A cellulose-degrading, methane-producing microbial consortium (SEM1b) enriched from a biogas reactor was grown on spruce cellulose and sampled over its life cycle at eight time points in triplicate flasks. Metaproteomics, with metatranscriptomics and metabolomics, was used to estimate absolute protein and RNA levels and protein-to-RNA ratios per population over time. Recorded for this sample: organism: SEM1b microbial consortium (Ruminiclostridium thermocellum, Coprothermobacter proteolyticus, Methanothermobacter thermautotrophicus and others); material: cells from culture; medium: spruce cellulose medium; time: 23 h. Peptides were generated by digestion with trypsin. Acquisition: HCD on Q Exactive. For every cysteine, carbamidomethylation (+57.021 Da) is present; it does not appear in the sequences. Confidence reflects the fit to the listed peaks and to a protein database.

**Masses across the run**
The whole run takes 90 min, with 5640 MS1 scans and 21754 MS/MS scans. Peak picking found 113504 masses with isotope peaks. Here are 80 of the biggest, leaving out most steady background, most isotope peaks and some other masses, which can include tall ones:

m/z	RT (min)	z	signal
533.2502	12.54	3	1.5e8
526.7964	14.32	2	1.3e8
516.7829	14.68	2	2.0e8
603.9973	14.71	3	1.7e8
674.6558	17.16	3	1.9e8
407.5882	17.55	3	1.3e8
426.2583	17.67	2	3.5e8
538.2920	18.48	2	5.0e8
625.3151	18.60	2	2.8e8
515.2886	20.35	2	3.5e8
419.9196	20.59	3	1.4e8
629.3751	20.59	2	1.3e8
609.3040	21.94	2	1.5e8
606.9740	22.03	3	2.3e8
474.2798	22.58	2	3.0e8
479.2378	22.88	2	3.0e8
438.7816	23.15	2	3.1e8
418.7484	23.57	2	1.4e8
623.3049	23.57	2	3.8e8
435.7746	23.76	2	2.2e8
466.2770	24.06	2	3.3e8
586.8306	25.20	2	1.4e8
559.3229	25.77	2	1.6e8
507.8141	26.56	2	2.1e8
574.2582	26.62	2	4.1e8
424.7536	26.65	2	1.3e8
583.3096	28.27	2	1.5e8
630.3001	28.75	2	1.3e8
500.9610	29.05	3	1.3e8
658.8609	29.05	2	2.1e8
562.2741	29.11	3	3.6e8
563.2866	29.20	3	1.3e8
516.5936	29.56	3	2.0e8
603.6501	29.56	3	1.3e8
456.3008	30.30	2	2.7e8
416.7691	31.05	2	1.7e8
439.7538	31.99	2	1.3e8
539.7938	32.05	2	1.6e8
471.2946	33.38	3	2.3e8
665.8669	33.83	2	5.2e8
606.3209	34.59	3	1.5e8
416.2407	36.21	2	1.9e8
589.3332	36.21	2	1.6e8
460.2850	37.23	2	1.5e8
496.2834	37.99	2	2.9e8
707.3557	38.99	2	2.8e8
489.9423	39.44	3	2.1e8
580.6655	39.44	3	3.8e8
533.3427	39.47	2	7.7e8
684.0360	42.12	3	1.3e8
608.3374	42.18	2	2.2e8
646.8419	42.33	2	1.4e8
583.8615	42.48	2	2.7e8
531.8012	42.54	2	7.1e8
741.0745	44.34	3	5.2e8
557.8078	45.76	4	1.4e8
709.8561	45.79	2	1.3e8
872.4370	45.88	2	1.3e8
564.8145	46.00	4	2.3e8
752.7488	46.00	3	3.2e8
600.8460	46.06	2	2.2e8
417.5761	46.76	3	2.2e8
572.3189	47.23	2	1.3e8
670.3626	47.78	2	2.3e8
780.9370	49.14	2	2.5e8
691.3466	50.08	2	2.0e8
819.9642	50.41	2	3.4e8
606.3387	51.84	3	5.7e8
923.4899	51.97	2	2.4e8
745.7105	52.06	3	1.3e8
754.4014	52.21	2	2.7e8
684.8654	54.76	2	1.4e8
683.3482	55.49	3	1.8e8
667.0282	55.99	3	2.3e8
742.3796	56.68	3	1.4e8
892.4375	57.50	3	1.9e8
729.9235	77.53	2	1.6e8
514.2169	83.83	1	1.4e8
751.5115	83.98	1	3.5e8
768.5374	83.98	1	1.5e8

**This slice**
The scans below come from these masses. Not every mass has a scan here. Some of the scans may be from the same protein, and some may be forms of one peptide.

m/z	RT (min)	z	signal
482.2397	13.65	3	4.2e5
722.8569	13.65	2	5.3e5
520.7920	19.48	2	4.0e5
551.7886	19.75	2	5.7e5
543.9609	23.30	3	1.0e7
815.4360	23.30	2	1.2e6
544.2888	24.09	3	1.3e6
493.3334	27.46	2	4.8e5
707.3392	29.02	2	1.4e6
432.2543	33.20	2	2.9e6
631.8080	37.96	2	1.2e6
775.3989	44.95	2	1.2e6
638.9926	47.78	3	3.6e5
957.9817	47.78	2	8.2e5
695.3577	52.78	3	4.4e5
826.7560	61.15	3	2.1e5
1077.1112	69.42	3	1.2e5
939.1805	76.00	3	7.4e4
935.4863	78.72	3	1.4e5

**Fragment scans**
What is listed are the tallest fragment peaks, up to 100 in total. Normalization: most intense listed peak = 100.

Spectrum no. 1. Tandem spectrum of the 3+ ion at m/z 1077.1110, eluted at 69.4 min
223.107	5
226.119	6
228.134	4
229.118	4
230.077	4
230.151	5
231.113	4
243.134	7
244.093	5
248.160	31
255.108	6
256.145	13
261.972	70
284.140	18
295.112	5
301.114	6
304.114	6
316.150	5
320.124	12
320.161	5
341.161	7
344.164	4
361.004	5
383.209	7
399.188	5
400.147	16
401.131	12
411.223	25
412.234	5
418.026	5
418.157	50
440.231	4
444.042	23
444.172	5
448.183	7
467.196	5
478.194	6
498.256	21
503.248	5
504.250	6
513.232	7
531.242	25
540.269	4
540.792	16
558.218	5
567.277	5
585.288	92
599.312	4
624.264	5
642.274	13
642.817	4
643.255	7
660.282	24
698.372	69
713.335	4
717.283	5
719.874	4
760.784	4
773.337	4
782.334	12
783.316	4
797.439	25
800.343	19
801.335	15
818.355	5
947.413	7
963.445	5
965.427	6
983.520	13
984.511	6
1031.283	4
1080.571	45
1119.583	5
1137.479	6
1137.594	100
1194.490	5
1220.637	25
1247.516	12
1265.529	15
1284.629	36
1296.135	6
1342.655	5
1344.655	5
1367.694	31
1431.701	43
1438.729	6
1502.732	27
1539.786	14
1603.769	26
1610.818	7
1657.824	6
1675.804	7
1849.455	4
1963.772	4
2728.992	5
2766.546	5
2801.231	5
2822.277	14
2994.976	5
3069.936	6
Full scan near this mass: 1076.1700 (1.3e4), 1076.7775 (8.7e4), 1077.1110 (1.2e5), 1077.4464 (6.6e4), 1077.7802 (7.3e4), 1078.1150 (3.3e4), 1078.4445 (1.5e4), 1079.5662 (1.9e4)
Match: unidentified

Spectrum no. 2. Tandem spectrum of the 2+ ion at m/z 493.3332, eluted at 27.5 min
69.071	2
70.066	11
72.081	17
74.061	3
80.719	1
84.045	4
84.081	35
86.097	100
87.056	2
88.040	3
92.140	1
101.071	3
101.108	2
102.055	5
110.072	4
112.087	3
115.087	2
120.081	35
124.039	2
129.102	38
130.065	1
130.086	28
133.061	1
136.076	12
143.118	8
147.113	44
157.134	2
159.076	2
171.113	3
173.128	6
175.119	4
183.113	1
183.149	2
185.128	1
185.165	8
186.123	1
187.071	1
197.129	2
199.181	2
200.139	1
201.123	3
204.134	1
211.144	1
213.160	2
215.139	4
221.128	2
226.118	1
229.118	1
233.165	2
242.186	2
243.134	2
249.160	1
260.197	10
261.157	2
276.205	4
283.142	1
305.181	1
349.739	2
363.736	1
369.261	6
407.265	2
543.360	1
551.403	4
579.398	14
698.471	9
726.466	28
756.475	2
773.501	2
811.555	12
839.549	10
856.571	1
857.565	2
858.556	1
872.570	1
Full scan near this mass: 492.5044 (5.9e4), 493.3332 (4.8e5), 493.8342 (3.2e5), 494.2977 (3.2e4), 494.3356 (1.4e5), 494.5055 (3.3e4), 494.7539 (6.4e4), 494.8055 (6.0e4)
Match: IVRPIFLK
Confidence: firm
What each peak is:
* 86.097 = imm L/I
* 147.113 = y1
* 129.102 = y1-H2O
* 120.081 = imm F
* 84.081 = imm K-NH3
* 726.466 = b6
* 130.086 = y1-NH3
* 72.081 = imm V
* 579.398 = b5
* 811.555 = a7
* 70.066 = imm P
* 839.549 = b7
* 260.197 = y2
* 698.471 = a6
* 185.165 = a2
* 369.261 = b3
* 551.403 = a5
* 112.087 = imm R-NH3
* 183.149 = int(PI-CO)
* 101.108 = imm K
* 242.186 = y2-H2O
* 213.160 = b2
* 407.265 = y3
* 756.475 = y6-NH3
* 773.501 = y6
* 211.144 = int(PI)
* 363.736 = b6++
* 872.570 = y7

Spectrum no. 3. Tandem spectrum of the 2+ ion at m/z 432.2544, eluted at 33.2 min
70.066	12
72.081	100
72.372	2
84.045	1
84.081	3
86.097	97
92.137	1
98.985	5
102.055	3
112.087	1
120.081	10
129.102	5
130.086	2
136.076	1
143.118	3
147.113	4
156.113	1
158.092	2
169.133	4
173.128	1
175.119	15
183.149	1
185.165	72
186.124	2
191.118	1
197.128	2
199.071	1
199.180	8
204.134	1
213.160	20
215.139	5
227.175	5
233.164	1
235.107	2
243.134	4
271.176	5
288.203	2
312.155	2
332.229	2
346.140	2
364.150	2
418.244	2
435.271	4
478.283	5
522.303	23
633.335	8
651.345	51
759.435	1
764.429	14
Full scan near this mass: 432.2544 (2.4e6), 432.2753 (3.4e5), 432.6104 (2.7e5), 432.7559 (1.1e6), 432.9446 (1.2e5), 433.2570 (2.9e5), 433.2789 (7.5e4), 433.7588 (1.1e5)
Match: VLESFLR
Confidence: firm
What each peak is:
* 72.081 = imm V
* 86.097 = imm L/I
* 185.165 = a2
* 651.345 = y5
* 522.303 = y4
* 213.160 = b2
* 175.119 = y1
* 764.429 = y6
* 120.081 = imm F
* 633.335 = y5-H2O
* 271.176 = y2-NH3
* 215.139 = int(LE-CO)
* 243.134 = int(LE)
* 435.271 = y3
* 102.055 = imm E
* 364.150 = int(ESF)
* 288.203 = y2
* 346.140 = int(ESF-H2O)
* 235.107 = int(SF)
* 418.244 = y3-NH3
* 158.092 = y1-NH3
* 112.087 = imm R-NH3
* 84.045 = imm E-H2O

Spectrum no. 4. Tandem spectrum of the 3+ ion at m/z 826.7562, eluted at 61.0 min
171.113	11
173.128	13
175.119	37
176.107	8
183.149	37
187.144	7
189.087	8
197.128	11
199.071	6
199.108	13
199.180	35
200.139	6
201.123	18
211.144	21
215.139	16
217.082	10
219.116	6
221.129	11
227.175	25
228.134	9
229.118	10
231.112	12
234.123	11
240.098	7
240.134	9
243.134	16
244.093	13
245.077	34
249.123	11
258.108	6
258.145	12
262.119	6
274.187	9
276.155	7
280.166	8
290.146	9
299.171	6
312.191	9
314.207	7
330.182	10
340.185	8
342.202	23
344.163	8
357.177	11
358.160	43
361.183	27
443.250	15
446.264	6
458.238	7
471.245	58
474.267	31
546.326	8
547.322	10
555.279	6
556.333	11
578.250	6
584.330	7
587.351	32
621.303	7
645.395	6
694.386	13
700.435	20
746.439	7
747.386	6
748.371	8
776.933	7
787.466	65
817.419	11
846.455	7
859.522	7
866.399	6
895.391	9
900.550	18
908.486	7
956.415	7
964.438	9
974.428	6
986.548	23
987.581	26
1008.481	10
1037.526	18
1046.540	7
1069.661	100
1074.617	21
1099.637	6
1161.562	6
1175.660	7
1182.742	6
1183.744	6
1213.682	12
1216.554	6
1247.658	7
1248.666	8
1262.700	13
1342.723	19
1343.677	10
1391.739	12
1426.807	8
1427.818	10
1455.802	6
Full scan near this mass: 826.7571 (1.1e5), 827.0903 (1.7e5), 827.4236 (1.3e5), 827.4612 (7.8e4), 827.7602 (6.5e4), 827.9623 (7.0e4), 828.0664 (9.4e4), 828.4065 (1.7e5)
Match: FTVGAYTM(ox)SLESTSSISLLLADR
Confidence: firm
What each peak is:
* 787.466 = y7
* 175.119 = y1
* 587.351 = y5
* 474.267 = y4
* 361.183 = y3
* 987.581 = y9
* 1074.617 = y10
* 700.435 = y6
* 900.550 = y8
* 1037.526 = y19++
* 1262.700 = y12
* 1391.739 = y13
* 231.112 = b2-H2O
* 258.145 = int(TVG)
* 221.129 = a2
* 249.123 = b2
* 330.182 = b3-H2O
* 290.146 = y2
* 228.134 = int(VGA)
* 240.134 = int(TVG-H2O)
* 956.415 = b9-H2O
* 314.207 = int(ISL)
* 621.303 = b6-H2O
* 1175.660 = y11
* 458.238 = b5-H2O
* 1216.554 = b11
* 974.428 = b9
Likely interfering peptide: LIDEIPIITVAASVAK/2 at m/z 827.00, with b2 227.175, b3 342.202, b4 471.245, y6 546.326, b5 584.330, y7 645.395, y8 746.439, y9 859.522, y11 1069.661, y12 1182.742, y14 1426.807

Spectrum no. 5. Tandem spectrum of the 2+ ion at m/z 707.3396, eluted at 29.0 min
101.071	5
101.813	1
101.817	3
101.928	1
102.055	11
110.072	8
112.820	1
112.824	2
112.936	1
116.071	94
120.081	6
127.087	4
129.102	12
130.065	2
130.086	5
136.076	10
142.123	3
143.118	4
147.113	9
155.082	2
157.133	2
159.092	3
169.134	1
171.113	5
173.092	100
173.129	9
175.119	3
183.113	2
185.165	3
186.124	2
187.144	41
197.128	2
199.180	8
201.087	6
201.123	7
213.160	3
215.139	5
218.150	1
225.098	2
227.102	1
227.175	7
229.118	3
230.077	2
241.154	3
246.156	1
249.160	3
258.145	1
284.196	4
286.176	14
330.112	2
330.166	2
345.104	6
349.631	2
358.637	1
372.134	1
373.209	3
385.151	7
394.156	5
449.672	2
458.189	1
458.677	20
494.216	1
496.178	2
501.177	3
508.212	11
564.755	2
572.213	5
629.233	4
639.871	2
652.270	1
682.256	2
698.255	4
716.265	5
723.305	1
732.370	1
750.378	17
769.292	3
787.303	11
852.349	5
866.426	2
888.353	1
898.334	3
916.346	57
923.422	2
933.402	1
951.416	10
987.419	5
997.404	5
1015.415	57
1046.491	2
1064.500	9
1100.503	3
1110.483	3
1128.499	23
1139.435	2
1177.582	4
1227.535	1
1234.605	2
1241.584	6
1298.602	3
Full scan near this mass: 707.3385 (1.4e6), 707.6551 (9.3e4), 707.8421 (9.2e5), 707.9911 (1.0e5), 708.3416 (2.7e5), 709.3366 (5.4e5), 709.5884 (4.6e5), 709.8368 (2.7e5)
Match: HSM(ox)EAGSAEVILGP
Confidence: firm
What each peak is:
* 173.092 = y2
* 116.071 = y1
* 916.346 = b9
* 1015.415 = b10
* 1128.499 = b11
* 458.677 = b9++
* 286.176 = y3
* 102.055 = imm E
* 787.303 = b8
* 508.212 = b10++
* 951.416 = b10-CH4SO
* 1064.500 = b11-CH4SO
* 110.072 = imm H
* 199.180 = int(IL-CO)
* 201.123 = int(EV-CO)
* 227.175 = int(IL)
* 385.151 = b8-H2O++
* 201.087 = int(EA)
* 1241.584 = b12
* 987.419 = a10
* 852.349 = b9-CH4SO
* 171.113 = int(LG)
* 716.265 = b7
* 394.156 = b8++
* 572.213 = b5
* 997.404 = b10-H2O
* 1177.582 = b12-CH4SO
* 284.196 = int(ILG)
* 143.118 = int(LG-CO)
* 698.255 = b7-H2O
* 629.233 = b6
* 501.177 = b4
* 769.292 = b8-H2O
* 213.160 = int(VI)
* 185.165 = int(VI-CO)
* 898.334 = b9-H2O
* 1110.483 = b11-H2O
* 1298.602 = b13
* 1100.503 = a11
* 229.118 = int(EV)
* 225.098 = b2
* 564.755 = b11++
* 449.672 = b9-H2O++
* 349.631 = b7-H2O++
* 1234.605 = b13-CH4SO
* 155.082 = y2-H2O
* 358.637 = b7++
* 888.353 = a9
* 652.270 = b7-CH4SO
* 372.134 = b3
* 723.305 = b8-CH4SO

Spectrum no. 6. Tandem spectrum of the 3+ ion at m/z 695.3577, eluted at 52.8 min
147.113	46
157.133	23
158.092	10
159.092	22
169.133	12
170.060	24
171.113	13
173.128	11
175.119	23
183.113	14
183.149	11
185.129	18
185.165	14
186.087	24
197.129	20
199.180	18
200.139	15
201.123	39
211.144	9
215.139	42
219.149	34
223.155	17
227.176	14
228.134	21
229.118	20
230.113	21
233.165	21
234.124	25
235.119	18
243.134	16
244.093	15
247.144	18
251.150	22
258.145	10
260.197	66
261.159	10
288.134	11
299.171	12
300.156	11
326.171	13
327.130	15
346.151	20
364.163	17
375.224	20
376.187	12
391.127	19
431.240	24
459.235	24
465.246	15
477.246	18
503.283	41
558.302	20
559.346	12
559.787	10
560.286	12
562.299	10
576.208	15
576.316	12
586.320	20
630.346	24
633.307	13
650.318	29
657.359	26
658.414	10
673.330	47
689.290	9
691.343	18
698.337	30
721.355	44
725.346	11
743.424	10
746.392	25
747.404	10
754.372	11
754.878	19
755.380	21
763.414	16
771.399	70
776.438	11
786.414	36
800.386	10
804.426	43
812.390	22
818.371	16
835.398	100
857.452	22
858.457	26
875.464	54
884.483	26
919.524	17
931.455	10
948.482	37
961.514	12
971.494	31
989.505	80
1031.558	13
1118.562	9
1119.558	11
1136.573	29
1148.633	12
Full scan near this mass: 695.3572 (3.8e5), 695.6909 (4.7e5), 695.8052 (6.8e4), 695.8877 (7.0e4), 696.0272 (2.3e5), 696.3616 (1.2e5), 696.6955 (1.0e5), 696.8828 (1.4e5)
Match: EPHIVDLANFLNAM(ox)GADIK
Confidence: firm
What each peak is:
* 835.398 = y8
* 989.505 = b9
* 771.399 = y8-CH4SO
* 260.197 = y2
* 875.464 = b8
* 673.330 = b6-H2O
* 147.113 = y1
* 721.355 = y7
* 804.426 = b7
* 503.283 = y5
* 201.123 = int(DL-CO)
* 948.482 = y9
* 786.414 = b7-H2O
* 971.494 = b9-H2O
* 1136.573 = b10
* 650.318 = y6
* 657.359 = y7-CH4SO
* 884.483 = y9-CH4SO
* 186.087 = int(AN)
* 459.235 = b4-H2O
* 157.133 = int(LA-CO)
* 857.452 = b8-H2O
* 251.150 = int(HI)
* 755.380 = y14++ iso1
* 233.165 = int(FL-CO)
* 228.134 = int(LN)
* 586.320 = y6-CH4SO
* 229.118 = int(DL)
* 346.151 = b3-H2O
* 375.224 = y3
* 558.302 = b5-H2O
* 391.127 = int(M(ox)GAD)
* 754.878 = y14++
* 477.246 = b4
* 691.343 = b6
* 235.119 = int(PH)
* 185.129 = int(LA)
* 364.163 = b3
* 223.155 = int(HI-CO)
* 818.371 = y8-NH3
* 465.246 = int(HIVD)
* 244.093 = int(GAD)
* 200.139 = int(LN-CO)
* 1031.558 = y10-CH4SO
* 576.316 = b5
* 961.514 = a9
* 560.286 = b10-H2O++ iso1
* 299.171 = int(LAN)
* 1119.558 = b10-H2O iso1
* 300.156 = int(DLA)
* 261.159 = int(FL)
* 931.455 = y9-NH3
* 562.299 = int(PHIVD)
* 559.787 = b10-H2O++
* 158.092 = int(AN-CO)
* 1118.562 = b10-H2O

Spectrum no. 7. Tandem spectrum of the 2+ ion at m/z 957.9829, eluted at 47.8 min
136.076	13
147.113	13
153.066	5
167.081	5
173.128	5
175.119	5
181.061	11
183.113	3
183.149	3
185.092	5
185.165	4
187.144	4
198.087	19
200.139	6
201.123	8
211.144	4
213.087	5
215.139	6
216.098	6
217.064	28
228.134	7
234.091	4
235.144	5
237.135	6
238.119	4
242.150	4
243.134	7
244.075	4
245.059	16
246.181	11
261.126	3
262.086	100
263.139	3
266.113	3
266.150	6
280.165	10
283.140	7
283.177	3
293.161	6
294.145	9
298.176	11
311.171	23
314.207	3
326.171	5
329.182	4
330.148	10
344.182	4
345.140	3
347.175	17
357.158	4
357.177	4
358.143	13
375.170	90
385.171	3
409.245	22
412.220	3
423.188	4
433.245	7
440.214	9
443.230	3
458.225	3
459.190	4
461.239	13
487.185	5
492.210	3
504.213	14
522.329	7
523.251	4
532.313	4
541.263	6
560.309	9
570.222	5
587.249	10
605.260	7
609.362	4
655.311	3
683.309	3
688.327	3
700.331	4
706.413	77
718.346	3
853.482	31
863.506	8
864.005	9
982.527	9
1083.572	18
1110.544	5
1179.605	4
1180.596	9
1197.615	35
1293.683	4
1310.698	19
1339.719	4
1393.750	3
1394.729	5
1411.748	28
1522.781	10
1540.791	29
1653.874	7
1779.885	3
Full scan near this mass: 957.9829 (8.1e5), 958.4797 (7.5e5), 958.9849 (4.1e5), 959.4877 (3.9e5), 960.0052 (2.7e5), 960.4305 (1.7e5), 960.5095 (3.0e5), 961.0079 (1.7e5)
Match: M(ox)NIETLNTEFPSLYVK
Confidence: firm
What each peak is:
* 262.086 = b2
* 375.170 = b3
* 706.413 = y6
* 1197.615 = y10
* 853.482 = y7
* 1540.791 = y13
* 1411.748 = y12
* 311.171 = b3-CH4SO
* 409.245 = y3
* 198.087 = b2-CH4SO
* 1310.698 = y11
* 1083.572 = y9
* 347.175 = a3
* 245.059 = b2-NH3
* 504.213 = b4
* 136.076 = imm Y
* 147.113 = y1
* 358.143 = b3-NH3
* 461.239 = int(PSLY)
* 246.181 = y2
* 298.176 = int(PSL)
* 587.249 = b5-H2O
* 1522.781 = y13-H2O
* 280.165 = int(PSL-H2O)
* 1180.596 = y10-NH3
* 982.527 = y8
* 440.214 = b4-CH4SO
* 560.309 = int(PSLYV)
* 201.123 = int(SL)
* 243.134 = int(IE)
* 1653.874 = y14
* 605.260 = b5
* 522.329 = y4
* 228.134 = int(NI)
* 215.139 = int(TL)
* 541.263 = b5-CH4SO
* 200.139 = int(NI-CO)
* 216.098 = int(NT)
* 326.171 = int(IET-H2O)
* 487.185 = b4-NH3
* 1394.729 = y12-NH3
* 173.128 = int(SL-CO)
* 235.144 = int(YV-CO)
* 185.092 = int(PS)
* 167.081 = int(PS-H2O)
* 1179.605 = y10-H2O
* 1293.683 = y11-NH3
* 700.331 = b6-H2O
* 609.362 = y5
* 344.182 = int(IET)
* 187.144 = int(TL-CO)
* 357.158 = b3-H2O
* 329.182 = int(TLN)
* 244.075 = b2-H2O
* 357.177 = int(NIE)
* 234.091 = a2
* 492.210 = int(NTEF)
* 718.346 = b6
* 263.139 = int(YV)
* 345.140 = int(NTE)
* 183.113 = int(SL-H2O)
* 458.225 = int(NIET)

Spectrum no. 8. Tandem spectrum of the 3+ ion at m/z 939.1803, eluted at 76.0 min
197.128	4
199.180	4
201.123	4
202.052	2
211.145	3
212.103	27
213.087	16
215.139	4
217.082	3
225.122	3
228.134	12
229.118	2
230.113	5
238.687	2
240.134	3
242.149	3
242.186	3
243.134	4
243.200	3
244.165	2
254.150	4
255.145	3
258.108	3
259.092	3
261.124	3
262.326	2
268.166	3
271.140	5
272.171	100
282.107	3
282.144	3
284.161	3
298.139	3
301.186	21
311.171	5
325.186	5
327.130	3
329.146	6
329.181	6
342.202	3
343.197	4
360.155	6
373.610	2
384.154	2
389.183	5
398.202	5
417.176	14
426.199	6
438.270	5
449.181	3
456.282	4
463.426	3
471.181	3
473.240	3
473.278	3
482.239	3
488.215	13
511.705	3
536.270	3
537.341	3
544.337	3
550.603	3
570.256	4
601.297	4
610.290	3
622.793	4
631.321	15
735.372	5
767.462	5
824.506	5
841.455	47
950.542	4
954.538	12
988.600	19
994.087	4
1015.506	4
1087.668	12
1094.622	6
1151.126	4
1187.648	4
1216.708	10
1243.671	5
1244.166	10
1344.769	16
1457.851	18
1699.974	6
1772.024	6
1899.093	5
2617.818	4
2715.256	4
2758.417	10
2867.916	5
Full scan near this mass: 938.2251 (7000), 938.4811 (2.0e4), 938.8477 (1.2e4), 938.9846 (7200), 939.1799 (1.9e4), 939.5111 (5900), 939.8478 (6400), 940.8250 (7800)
Match: ATGVNADTSVQAELLQEVSSLLAELKK at M+1
Confidence: good
What each peak is:
* 212.103 = b3-H2O
* 301.186 = a4
* 988.600 = y9
* 1457.851 = y13
* 1344.769 = y12
* 1087.668 = y10
* 1244.166 = y23++ iso1
* 1216.708 = y11
* 329.181 = b4
* 426.199 = b5-NH3
* 1699.974 = y15
* 329.146 = int(QAE)
* 230.113 = b3
* 271.140 = int(GVN)
* 311.171 = b4-H2O
* 1243.671 = y23++
* 1151.126 = y21++
* 544.337 = y10++

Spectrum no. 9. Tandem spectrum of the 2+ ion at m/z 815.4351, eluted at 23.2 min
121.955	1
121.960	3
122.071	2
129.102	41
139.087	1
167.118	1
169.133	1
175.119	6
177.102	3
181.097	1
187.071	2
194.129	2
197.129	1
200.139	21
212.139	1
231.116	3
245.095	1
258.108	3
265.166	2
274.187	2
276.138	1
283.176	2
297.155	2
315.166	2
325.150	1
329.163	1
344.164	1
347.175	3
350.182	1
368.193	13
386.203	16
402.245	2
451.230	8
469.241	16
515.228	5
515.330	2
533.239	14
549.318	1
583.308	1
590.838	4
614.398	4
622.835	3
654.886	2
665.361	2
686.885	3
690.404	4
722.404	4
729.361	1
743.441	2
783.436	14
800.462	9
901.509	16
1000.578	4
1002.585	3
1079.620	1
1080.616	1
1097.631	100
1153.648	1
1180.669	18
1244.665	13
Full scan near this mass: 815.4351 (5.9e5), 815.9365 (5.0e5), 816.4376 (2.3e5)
Match: ADAKM(ox)PVTGEVLQVR
Confidence: firm
What each peak is:
* 1097.631 = y10
* 200.139 = int(AK)
* 1180.669 = y11-CH4SO
* 386.203 = b4
* 469.241 = b5-CH4SO
* 901.509 = y8
* 783.436 = y7-NH3
* 533.239 = b5
* 368.193 = b4-H2O
* 1244.665 = y11
* 800.462 = y7
* 175.119 = y1
* 515.228 = b5-H2O
* 590.838 = y11-CH4SO++
* 614.398 = y5
* 690.404 = y13-CH4SO++
* 1000.578 = y9
* 722.404 = y13++
* 622.835 = y11++
* 258.108 = b3
* 347.175 = int(AKM(ox))
* 686.885 = y12++
* 187.071 = b2
* 515.330 = y4
* 402.245 = y3
* 654.886 = y12-CH4SO++
* 274.187 = y2
* 665.361 = b7-CH4SO
* 315.166 = int(DAK)
* 743.441 = y6
* 1080.616 = y10-H2O iso1
* 549.318 = y10++
* 1079.620 = y10-H2O
* 344.164 = int(M(ox)PV)
* 276.138 = int(KM(ox))
* 729.361 = b7
* 169.133 = int(PV-CO)
* 245.095 = int(M(ox)P)
* 197.129 = int(PV)
* 583.308 = int(PVTGEV)

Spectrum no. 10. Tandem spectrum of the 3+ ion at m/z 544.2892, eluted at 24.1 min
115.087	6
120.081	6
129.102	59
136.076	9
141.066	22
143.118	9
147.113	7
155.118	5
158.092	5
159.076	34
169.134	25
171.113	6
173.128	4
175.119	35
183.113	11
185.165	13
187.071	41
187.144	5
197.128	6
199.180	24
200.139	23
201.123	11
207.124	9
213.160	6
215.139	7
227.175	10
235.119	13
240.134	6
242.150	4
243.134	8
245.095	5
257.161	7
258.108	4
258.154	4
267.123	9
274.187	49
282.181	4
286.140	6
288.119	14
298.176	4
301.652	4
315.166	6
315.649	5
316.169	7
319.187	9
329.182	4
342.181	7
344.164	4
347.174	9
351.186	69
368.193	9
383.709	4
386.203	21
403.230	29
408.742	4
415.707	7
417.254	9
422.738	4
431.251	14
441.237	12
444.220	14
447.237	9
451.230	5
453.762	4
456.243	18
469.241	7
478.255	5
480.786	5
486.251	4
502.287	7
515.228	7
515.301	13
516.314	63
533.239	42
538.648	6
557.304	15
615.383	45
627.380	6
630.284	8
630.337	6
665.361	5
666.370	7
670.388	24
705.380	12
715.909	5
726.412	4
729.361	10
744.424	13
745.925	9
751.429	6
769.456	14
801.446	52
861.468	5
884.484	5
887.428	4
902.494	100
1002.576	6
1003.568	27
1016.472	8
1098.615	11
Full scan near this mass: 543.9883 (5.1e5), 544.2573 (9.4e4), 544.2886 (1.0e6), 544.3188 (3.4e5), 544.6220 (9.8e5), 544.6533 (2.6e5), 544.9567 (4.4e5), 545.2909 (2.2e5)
Compared with scan 9, this peptide measures about 0.99 Da heavier. Recurring here: scan 9's b2, b3, b4, b5, b7, y1 and y2. Shifted by that mass: scan 9's y3 to 403.230, y4 to 516.314, y5 to 615.383, y6 to 744.424, y7 to 801.446.
Match: ADAKM(ox)PVTGEVLQ(deam)VR
Confidence: firm
What each peak is:
* 902.494 = y8
* 516.314 = y4
* 801.446 = y7
* 274.187 = y2
* 615.383 = y5
* 533.239 = b5
* 187.071 = b2
* 175.119 = y1
* 159.076 = a2
* 403.230 = y3
* 169.134 = int(PV-CO)
* 200.139 = int(AK)
* 386.203 = b4
* 288.119 = int(TGE)
* 444.220 = b9++
* 744.424 = y6
* 185.165 = int(VL-CO)
* 1098.615 = y10
* 201.123 = int(VT)
* 183.113 = int(VT-H2O)
* 729.361 = b7
* 368.193 = b4-H2O
* 347.174 = int(AKM(ox))
* 267.123 = b5++
* 243.134 = int(LQ(deam))
* 1016.472 = b10
* 215.139 = int(LQ(deam)-CO)
* 469.241 = b5-CH4SO
* 257.161 = y2-NH3
* 415.707 = b8++
* 515.228 = b5-H2O
* 213.160 = int(VL)
* 315.166 = int(DAK)
* 197.128 = int(PV)
* 286.140 = int(GEV)
* 665.361 = b7-CH4SO
* 884.484 = y8-H2O
* 245.095 = int(M(ox)P)
* 158.092 = y1-NH3
* 315.649 = b6++
* 298.176 = int(PVT)
* 344.164 = int(M(ox)PV)
* 258.108 = b3
* 726.412 = y6-H2O
* 173.128 = int(VT-CO)
* 887.428 = b9

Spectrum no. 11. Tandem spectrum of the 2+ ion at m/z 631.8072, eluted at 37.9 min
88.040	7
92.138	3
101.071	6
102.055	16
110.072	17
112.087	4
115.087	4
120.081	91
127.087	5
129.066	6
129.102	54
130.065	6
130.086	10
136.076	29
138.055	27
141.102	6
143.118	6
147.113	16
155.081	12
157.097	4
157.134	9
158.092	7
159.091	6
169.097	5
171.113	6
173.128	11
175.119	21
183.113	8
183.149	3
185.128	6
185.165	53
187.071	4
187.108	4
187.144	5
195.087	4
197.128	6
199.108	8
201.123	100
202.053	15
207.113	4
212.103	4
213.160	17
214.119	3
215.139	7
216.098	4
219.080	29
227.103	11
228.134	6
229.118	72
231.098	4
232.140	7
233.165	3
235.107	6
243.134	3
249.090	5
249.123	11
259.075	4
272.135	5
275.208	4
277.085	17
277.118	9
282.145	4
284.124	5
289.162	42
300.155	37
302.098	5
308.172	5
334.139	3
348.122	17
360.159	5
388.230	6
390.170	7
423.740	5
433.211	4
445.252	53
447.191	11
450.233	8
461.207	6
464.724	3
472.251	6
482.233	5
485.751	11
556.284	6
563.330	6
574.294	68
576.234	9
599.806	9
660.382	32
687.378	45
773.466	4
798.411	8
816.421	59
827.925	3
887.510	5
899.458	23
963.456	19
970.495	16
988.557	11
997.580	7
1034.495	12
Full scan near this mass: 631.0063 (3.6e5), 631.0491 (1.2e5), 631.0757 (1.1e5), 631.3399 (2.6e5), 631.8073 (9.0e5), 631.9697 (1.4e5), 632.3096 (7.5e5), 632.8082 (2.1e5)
Match: DLAM(ox)EIEGVGGR
Confidence: firm
What each peak is:
* 201.123 = a2
* 229.118 = b2
* 574.294 = y6
* 816.421 = y8
* 129.102 = int(GV-CO)
* 445.252 = y5
* 687.378 = y7
* 289.162 = y3
* 300.155 = b3
* 219.080 = int(AM(ox))
* 899.458 = y9-CH4SO
* 175.119 = y1
* 963.456 = y9
* 277.085 = int(M(ox)E)
* 348.122 = int(AM(ox)E)
* 970.495 = y10-CH4SO
* 102.055 = imm E
* 1034.495 = y10
* 447.191 = b4
* 157.134 = int(LA-CO)
* 576.234 = b5
* 599.806 = precursor-CH4SO++
* 798.411 = y8-H2O
* 450.233 = y9-CH4SO++
* 390.170 = int(M(ox)EI)
* 88.040 = a1
* 215.139 = int(EI-CO)
* 232.140 = y2
* 158.092 = y1-NH3
* 461.207 = int(LAM(ox)E)
* 185.128 = int(LA)
* 556.284 = y6-H2O
* 388.230 = y4
* 249.090 = int(M(ox)E-CO)
* 272.135 = y3-NH3
* 482.233 = y9++
* 187.071 = int(EG)
* 157.097 = int(GV)
* 112.087 = imm R-NH3
* 259.075 = int(M(ox)E-H2O)
* 282.145 = b3-H2O
* 214.119 = int(GVG)
* 243.134 = int(EI)

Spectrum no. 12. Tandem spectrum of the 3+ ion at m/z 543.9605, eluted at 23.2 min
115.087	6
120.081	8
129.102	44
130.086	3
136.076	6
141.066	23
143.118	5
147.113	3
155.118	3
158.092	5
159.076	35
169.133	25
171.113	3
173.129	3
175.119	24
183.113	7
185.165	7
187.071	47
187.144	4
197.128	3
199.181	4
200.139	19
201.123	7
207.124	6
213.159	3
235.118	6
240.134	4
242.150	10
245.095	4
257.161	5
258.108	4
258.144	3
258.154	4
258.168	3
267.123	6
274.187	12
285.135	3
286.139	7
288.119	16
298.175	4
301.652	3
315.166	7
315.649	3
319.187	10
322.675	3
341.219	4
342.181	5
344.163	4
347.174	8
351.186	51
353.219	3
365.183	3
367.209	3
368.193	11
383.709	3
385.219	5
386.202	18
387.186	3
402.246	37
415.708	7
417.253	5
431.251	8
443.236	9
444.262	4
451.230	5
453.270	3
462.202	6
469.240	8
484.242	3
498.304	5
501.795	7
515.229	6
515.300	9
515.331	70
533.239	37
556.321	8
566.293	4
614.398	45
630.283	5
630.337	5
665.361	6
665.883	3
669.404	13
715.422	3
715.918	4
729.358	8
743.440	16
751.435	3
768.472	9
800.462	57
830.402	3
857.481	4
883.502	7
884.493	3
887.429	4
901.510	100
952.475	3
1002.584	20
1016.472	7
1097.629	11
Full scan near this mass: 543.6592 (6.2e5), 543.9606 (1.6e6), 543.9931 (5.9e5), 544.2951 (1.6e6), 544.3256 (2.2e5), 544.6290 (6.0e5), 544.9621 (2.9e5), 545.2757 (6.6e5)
Same neutral mass as scan 9, in a different charge state and at about the same time. The peaks in common include scan 9's y2, y3, y4, y5, y6, y7, y8 and y10.
Match: ADAKM(ox)PVTGEVLQVR
Confidence: firm
What each peak is:
* 901.510 = y8
* 515.331 = y4
* 800.462 = y7
* 187.071 = b2
* 614.398 = y5
* 533.239 = b5
* 402.246 = y3
* 159.076 = a2
* 169.133 = int(PV-CO)
* 175.119 = y1
* 200.139 = int(AK)
* 386.202 = b4
* 743.440 = y6
* 288.119 = int(TGE)
* 274.187 = y2
* 1097.629 = y10
* 368.193 = b4-H2O
* 242.150 = int(LQ)
* 469.240 = b5-CH4SO
* 729.358 = b7
* 347.174 = int(AKM(ox))
* 201.123 = int(VT)
* 1016.472 = b10
* 415.708 = b8++
* 286.139 = int(GEV)
* 185.165 = int(VL-CO)
* 183.113 = int(VT-H2O)
* 315.166 = int(DAK)
* 883.502 = y8-H2O
* 665.361 = b7-CH4SO
* 267.123 = b5++
* 515.229 = b5-H2O
* 462.202 = int(DAKM(ox))
* 385.219 = y3-NH3
* 257.161 = y2-NH3
* 158.092 = y1-NH3
* 498.304 = y4-NH3
* 566.293 = b6-CH4SO
* 341.219 = int(VLQ)
* 887.429 = b9
* 344.163 = int(M(ox)PV)
* 258.108 = b3
* 245.095 = int(M(ox)P)
* 298.175 = int(PVT)
* 240.134 = int(VTG-H2O)
* 315.649 = b6++
* 830.402 = b8
* 173.129 = int(VT-CO)
* 387.186 = int(VTGE)
* 258.144 = int(VTG)
* 484.242 = int(PVTGE)
* 365.183 = b7++
* 213.159 = int(VL)
* 258.168 = y4++
* 952.475 = b10-CH4SO
* 197.128 = int(PV)

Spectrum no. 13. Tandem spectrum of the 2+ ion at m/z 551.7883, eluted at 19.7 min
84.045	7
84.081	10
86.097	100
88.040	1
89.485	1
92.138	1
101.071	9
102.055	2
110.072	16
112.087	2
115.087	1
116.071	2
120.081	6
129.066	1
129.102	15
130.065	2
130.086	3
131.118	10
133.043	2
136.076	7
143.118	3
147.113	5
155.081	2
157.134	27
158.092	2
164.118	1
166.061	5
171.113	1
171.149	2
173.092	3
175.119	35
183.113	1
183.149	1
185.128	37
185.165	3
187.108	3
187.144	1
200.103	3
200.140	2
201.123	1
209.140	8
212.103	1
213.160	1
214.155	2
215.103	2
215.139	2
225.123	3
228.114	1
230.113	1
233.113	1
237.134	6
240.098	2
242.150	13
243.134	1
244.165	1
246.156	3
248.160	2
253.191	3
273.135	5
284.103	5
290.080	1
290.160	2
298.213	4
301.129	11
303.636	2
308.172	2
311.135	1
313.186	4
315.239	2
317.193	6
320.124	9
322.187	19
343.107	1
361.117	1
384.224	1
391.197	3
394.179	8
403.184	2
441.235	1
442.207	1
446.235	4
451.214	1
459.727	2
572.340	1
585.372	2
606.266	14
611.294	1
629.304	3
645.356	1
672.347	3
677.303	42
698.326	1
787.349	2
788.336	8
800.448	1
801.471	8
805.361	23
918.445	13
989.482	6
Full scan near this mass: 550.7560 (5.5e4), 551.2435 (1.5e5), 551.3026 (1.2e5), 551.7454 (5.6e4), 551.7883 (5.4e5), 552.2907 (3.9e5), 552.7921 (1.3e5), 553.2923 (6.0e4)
Match: LALQACEAAR
Confidence: firm
What each peak is:
* 86.097 = imm L/I
* 677.303 = y6
* 185.128 = b2
* 175.119 = y1
* 157.134 = a2
* 805.361 = y7
* 606.266 = y5
* 918.445 = y8
* 242.150 = int(LQ)
* 101.071 = imm Q
* 788.336 = y7-NH3
* 394.179 = y7-H2O++
* 84.045 = imm E-H2O
* 317.193 = y3
* 989.482 = y9
* 446.235 = y4
* 298.213 = b3
* 313.186 = int(ALQ)
* 246.156 = y2
* 200.103 = int(QA)
* 102.055 = imm E
* 403.184 = y7++
* 158.092 = y1-NH3
* 787.349 = y7-H2O
* 214.155 = int(LQ-CO)
* 303.636 = y5++
* 133.043 = imm C(cam)
* 112.087 = imm R-NH3
* 459.727 = y8++
* 384.224 = int(ALQA)
* 361.117 = int(ACE)
* 343.107 = int(ACE-H2O)
* 451.214 = y8-NH3++
* 290.080 = int(CE)

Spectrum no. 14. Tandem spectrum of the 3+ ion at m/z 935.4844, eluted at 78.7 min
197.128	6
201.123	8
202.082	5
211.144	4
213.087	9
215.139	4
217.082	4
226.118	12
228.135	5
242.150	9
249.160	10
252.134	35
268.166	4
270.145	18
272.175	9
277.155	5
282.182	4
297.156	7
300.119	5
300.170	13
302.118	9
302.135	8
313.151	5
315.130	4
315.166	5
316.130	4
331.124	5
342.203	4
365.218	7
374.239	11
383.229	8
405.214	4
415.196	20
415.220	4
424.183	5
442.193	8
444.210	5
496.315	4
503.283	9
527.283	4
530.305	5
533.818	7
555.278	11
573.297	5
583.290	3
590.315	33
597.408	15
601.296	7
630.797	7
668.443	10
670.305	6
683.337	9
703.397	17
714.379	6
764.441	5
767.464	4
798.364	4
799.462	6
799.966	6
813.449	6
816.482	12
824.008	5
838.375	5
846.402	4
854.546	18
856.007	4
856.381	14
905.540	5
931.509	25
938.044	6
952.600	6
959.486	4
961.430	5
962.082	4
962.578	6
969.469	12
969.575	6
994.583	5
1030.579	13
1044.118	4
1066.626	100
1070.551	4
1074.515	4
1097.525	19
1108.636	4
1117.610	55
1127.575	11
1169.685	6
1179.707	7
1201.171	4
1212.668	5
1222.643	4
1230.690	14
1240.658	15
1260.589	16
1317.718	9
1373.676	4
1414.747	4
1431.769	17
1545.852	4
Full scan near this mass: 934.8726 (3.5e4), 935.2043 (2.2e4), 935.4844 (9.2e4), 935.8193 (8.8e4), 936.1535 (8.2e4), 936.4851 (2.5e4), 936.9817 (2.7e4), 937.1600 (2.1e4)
Match: no reliable match

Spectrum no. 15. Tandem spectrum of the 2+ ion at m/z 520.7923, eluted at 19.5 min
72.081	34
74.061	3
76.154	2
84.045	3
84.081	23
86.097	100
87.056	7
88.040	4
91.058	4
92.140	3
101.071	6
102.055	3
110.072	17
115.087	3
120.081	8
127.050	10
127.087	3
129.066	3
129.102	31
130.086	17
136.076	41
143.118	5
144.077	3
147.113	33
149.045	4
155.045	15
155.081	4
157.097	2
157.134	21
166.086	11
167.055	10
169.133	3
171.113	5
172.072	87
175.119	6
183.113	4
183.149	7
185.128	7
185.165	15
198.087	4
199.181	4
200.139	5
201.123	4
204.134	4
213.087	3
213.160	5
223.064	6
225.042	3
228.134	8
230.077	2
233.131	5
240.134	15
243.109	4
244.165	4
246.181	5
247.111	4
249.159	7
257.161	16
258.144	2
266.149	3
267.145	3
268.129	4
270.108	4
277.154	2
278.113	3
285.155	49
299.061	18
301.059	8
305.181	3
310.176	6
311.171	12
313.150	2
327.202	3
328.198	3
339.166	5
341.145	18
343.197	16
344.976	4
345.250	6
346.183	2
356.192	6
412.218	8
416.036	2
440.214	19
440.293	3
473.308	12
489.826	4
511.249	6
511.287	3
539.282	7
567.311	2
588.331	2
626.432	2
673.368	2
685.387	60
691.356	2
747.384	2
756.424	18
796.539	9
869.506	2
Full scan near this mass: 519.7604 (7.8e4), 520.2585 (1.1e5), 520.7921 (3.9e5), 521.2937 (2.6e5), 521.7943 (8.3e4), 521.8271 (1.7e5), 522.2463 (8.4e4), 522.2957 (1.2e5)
Match: GNLAPDGAVVK
Confidence: firm
What each peak is:
* 86.097 = imm L/I
* 172.072 = b2
* 685.387 = y7
* 285.155 = b3
* 72.081 = imm V
* 147.113 = y1
* 129.102 = y1-H2O
* 84.081 = imm K-NH3
* 157.134 = int(LA-CO)
* 440.214 = int(PDGAV)
* 756.424 = y8
* 341.145 = int(APDG)
* 130.086 = y1-NH3
* 257.161 = a3
* 343.197 = y7++
* 155.045 = b2-NH3
* 473.308 = y5
* 228.134 = int(NL)
* 185.128 = int(LA)
* 539.282 = int(PDGAVV)
* 87.056 = imm N
* 101.071 = int(GA-CO)
* 345.250 = y3
* 356.192 = b4
* 339.166 = b4-NH3
* 143.118 = int(AV-CO)
* 171.113 = int(AV)
* 246.181 = y2
* 200.139 = int(NL-CO)
* 270.108 = int(PDG)
* 88.040 = imm D
* 268.129 = b3-NH3
* 327.202 = int(GAVV)
* 144.077 = a2
* 213.087 = int(PD)
* 129.066 = int(GA)
* 328.198 = a4
* 267.145 = b3-H2O
* 588.331 = y6
* 869.506 = y9

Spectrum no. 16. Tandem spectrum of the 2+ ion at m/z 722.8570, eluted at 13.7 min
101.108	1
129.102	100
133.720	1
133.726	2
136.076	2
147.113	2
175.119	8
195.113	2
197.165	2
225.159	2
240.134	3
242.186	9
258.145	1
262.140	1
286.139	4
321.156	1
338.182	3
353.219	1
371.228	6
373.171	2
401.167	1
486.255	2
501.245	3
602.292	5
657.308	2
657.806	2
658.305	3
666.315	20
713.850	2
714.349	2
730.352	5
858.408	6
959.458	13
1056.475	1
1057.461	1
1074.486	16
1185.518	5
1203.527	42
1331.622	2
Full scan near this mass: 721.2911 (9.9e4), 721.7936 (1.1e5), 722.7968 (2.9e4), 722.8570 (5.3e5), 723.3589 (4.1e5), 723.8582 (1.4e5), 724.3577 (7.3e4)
Match: IKEDTQQTYYR
Confidence: firm
What each peak is:
* 1203.527 = y9
* 666.315 = y10++
* 1074.486 = y8
* 959.458 = y7
* 242.186 = b2
* 175.119 = y1
* 371.228 = b3
* 858.408 = y6
* 730.352 = y5
* 1185.518 = y9-H2O
* 602.292 = y4
* 240.134 = int(KE-H2O)
* 501.245 = y3
* 338.182 = y2
* 658.305 = y10-NH3++ iso1
* 657.806 = y10-NH3++
* 714.349 = precursor-NH3++
* 373.171 = int(KED)
* 1331.622 = y10
* 713.850 = precursor-H2O++
* 136.076 = imm Y
* 486.255 = b4
* 657.308 = y10-H2O++
* 225.159 = b2-NH3
* 101.108 = imm K
* 258.145 = int(KE)
* 1056.475 = y8-H2O
* 321.156 = y2-NH3
* 1057.461 = y8-NH3
* 353.219 = b3-H2O

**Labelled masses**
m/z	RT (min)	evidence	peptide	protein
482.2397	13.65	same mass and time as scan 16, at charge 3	IKEDTQQTYYR	Zinc protease, putative (B5Y7Z9)
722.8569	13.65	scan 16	IKEDTQQTYYR	Zinc protease, putative (B5Y7Z9)
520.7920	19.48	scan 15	GNLAPDGAVVK	ilvD
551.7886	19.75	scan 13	LALQACEAAR	Zinc protease, putative (B5Y7Z9)
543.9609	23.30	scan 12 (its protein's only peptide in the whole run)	ADAKM(ox)PVTGEVLQVR	Alcohol dehydrogenase GroES domain protein (L0S0S8) (rests on one peptide)
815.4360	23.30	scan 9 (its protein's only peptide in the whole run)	ADAKM(ox)PVTGEVLQVR	Alcohol dehydrogenase GroES domain protein (L0S0S8) (rests on one peptide)
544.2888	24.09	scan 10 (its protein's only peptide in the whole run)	ADAKM(ox)PVTGEVLQ(deam)VR	Alcohol dehydrogenase GroES domain protein (L0S0S8) (rests on one peptide)
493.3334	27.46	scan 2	IVRPIFLK	Ferredoxin (F4LV52)
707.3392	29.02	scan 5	HSM(ox)EAGSAEVILGP	Zinc protease, putative (B5Y7Z9)
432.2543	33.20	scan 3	VLESFLR	Zinc protease, putative (B5Y7Z9)
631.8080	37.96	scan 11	DLAM(ox)EIEGVGGR	Zinc protease, putative (B5Y7Z9)
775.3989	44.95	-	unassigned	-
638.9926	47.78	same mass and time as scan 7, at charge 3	M(ox)NIETLNTEFPSLYVK	Zinc protease, putative (B5Y7Z9)
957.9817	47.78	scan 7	M(ox)NIETLNTEFPSLYVK	Zinc protease, putative (B5Y7Z9)
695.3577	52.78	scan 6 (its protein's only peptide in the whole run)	EPHIVDLANFLNAM(ox)GADIK	murA3 (rests on one peptide)
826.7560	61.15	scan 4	FTVGAYTM(ox)SLESTSSISLLLADR	Zinc protease, putative (B5Y7Z9)
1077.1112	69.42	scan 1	unassigned	-
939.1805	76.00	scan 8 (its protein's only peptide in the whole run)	ATGVNADTSVQAELLQEVSSLLAELKK at M+1	Glutamine synthetase catalytic region (A3DDR8) (rests on one peptide)
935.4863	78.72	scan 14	unassigned	-

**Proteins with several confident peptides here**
- Scans 3, 4, 5, 7, 11, 13 and 16: 7 peptides of Zinc protease, putative (COPRO5265_0537, B5Y7Z9, Coprothermobacter proteolyticus). These scans cover residues 1-16, 62-73, 194-200, 227-247, 336-358 and 389-402 of its 402 residues.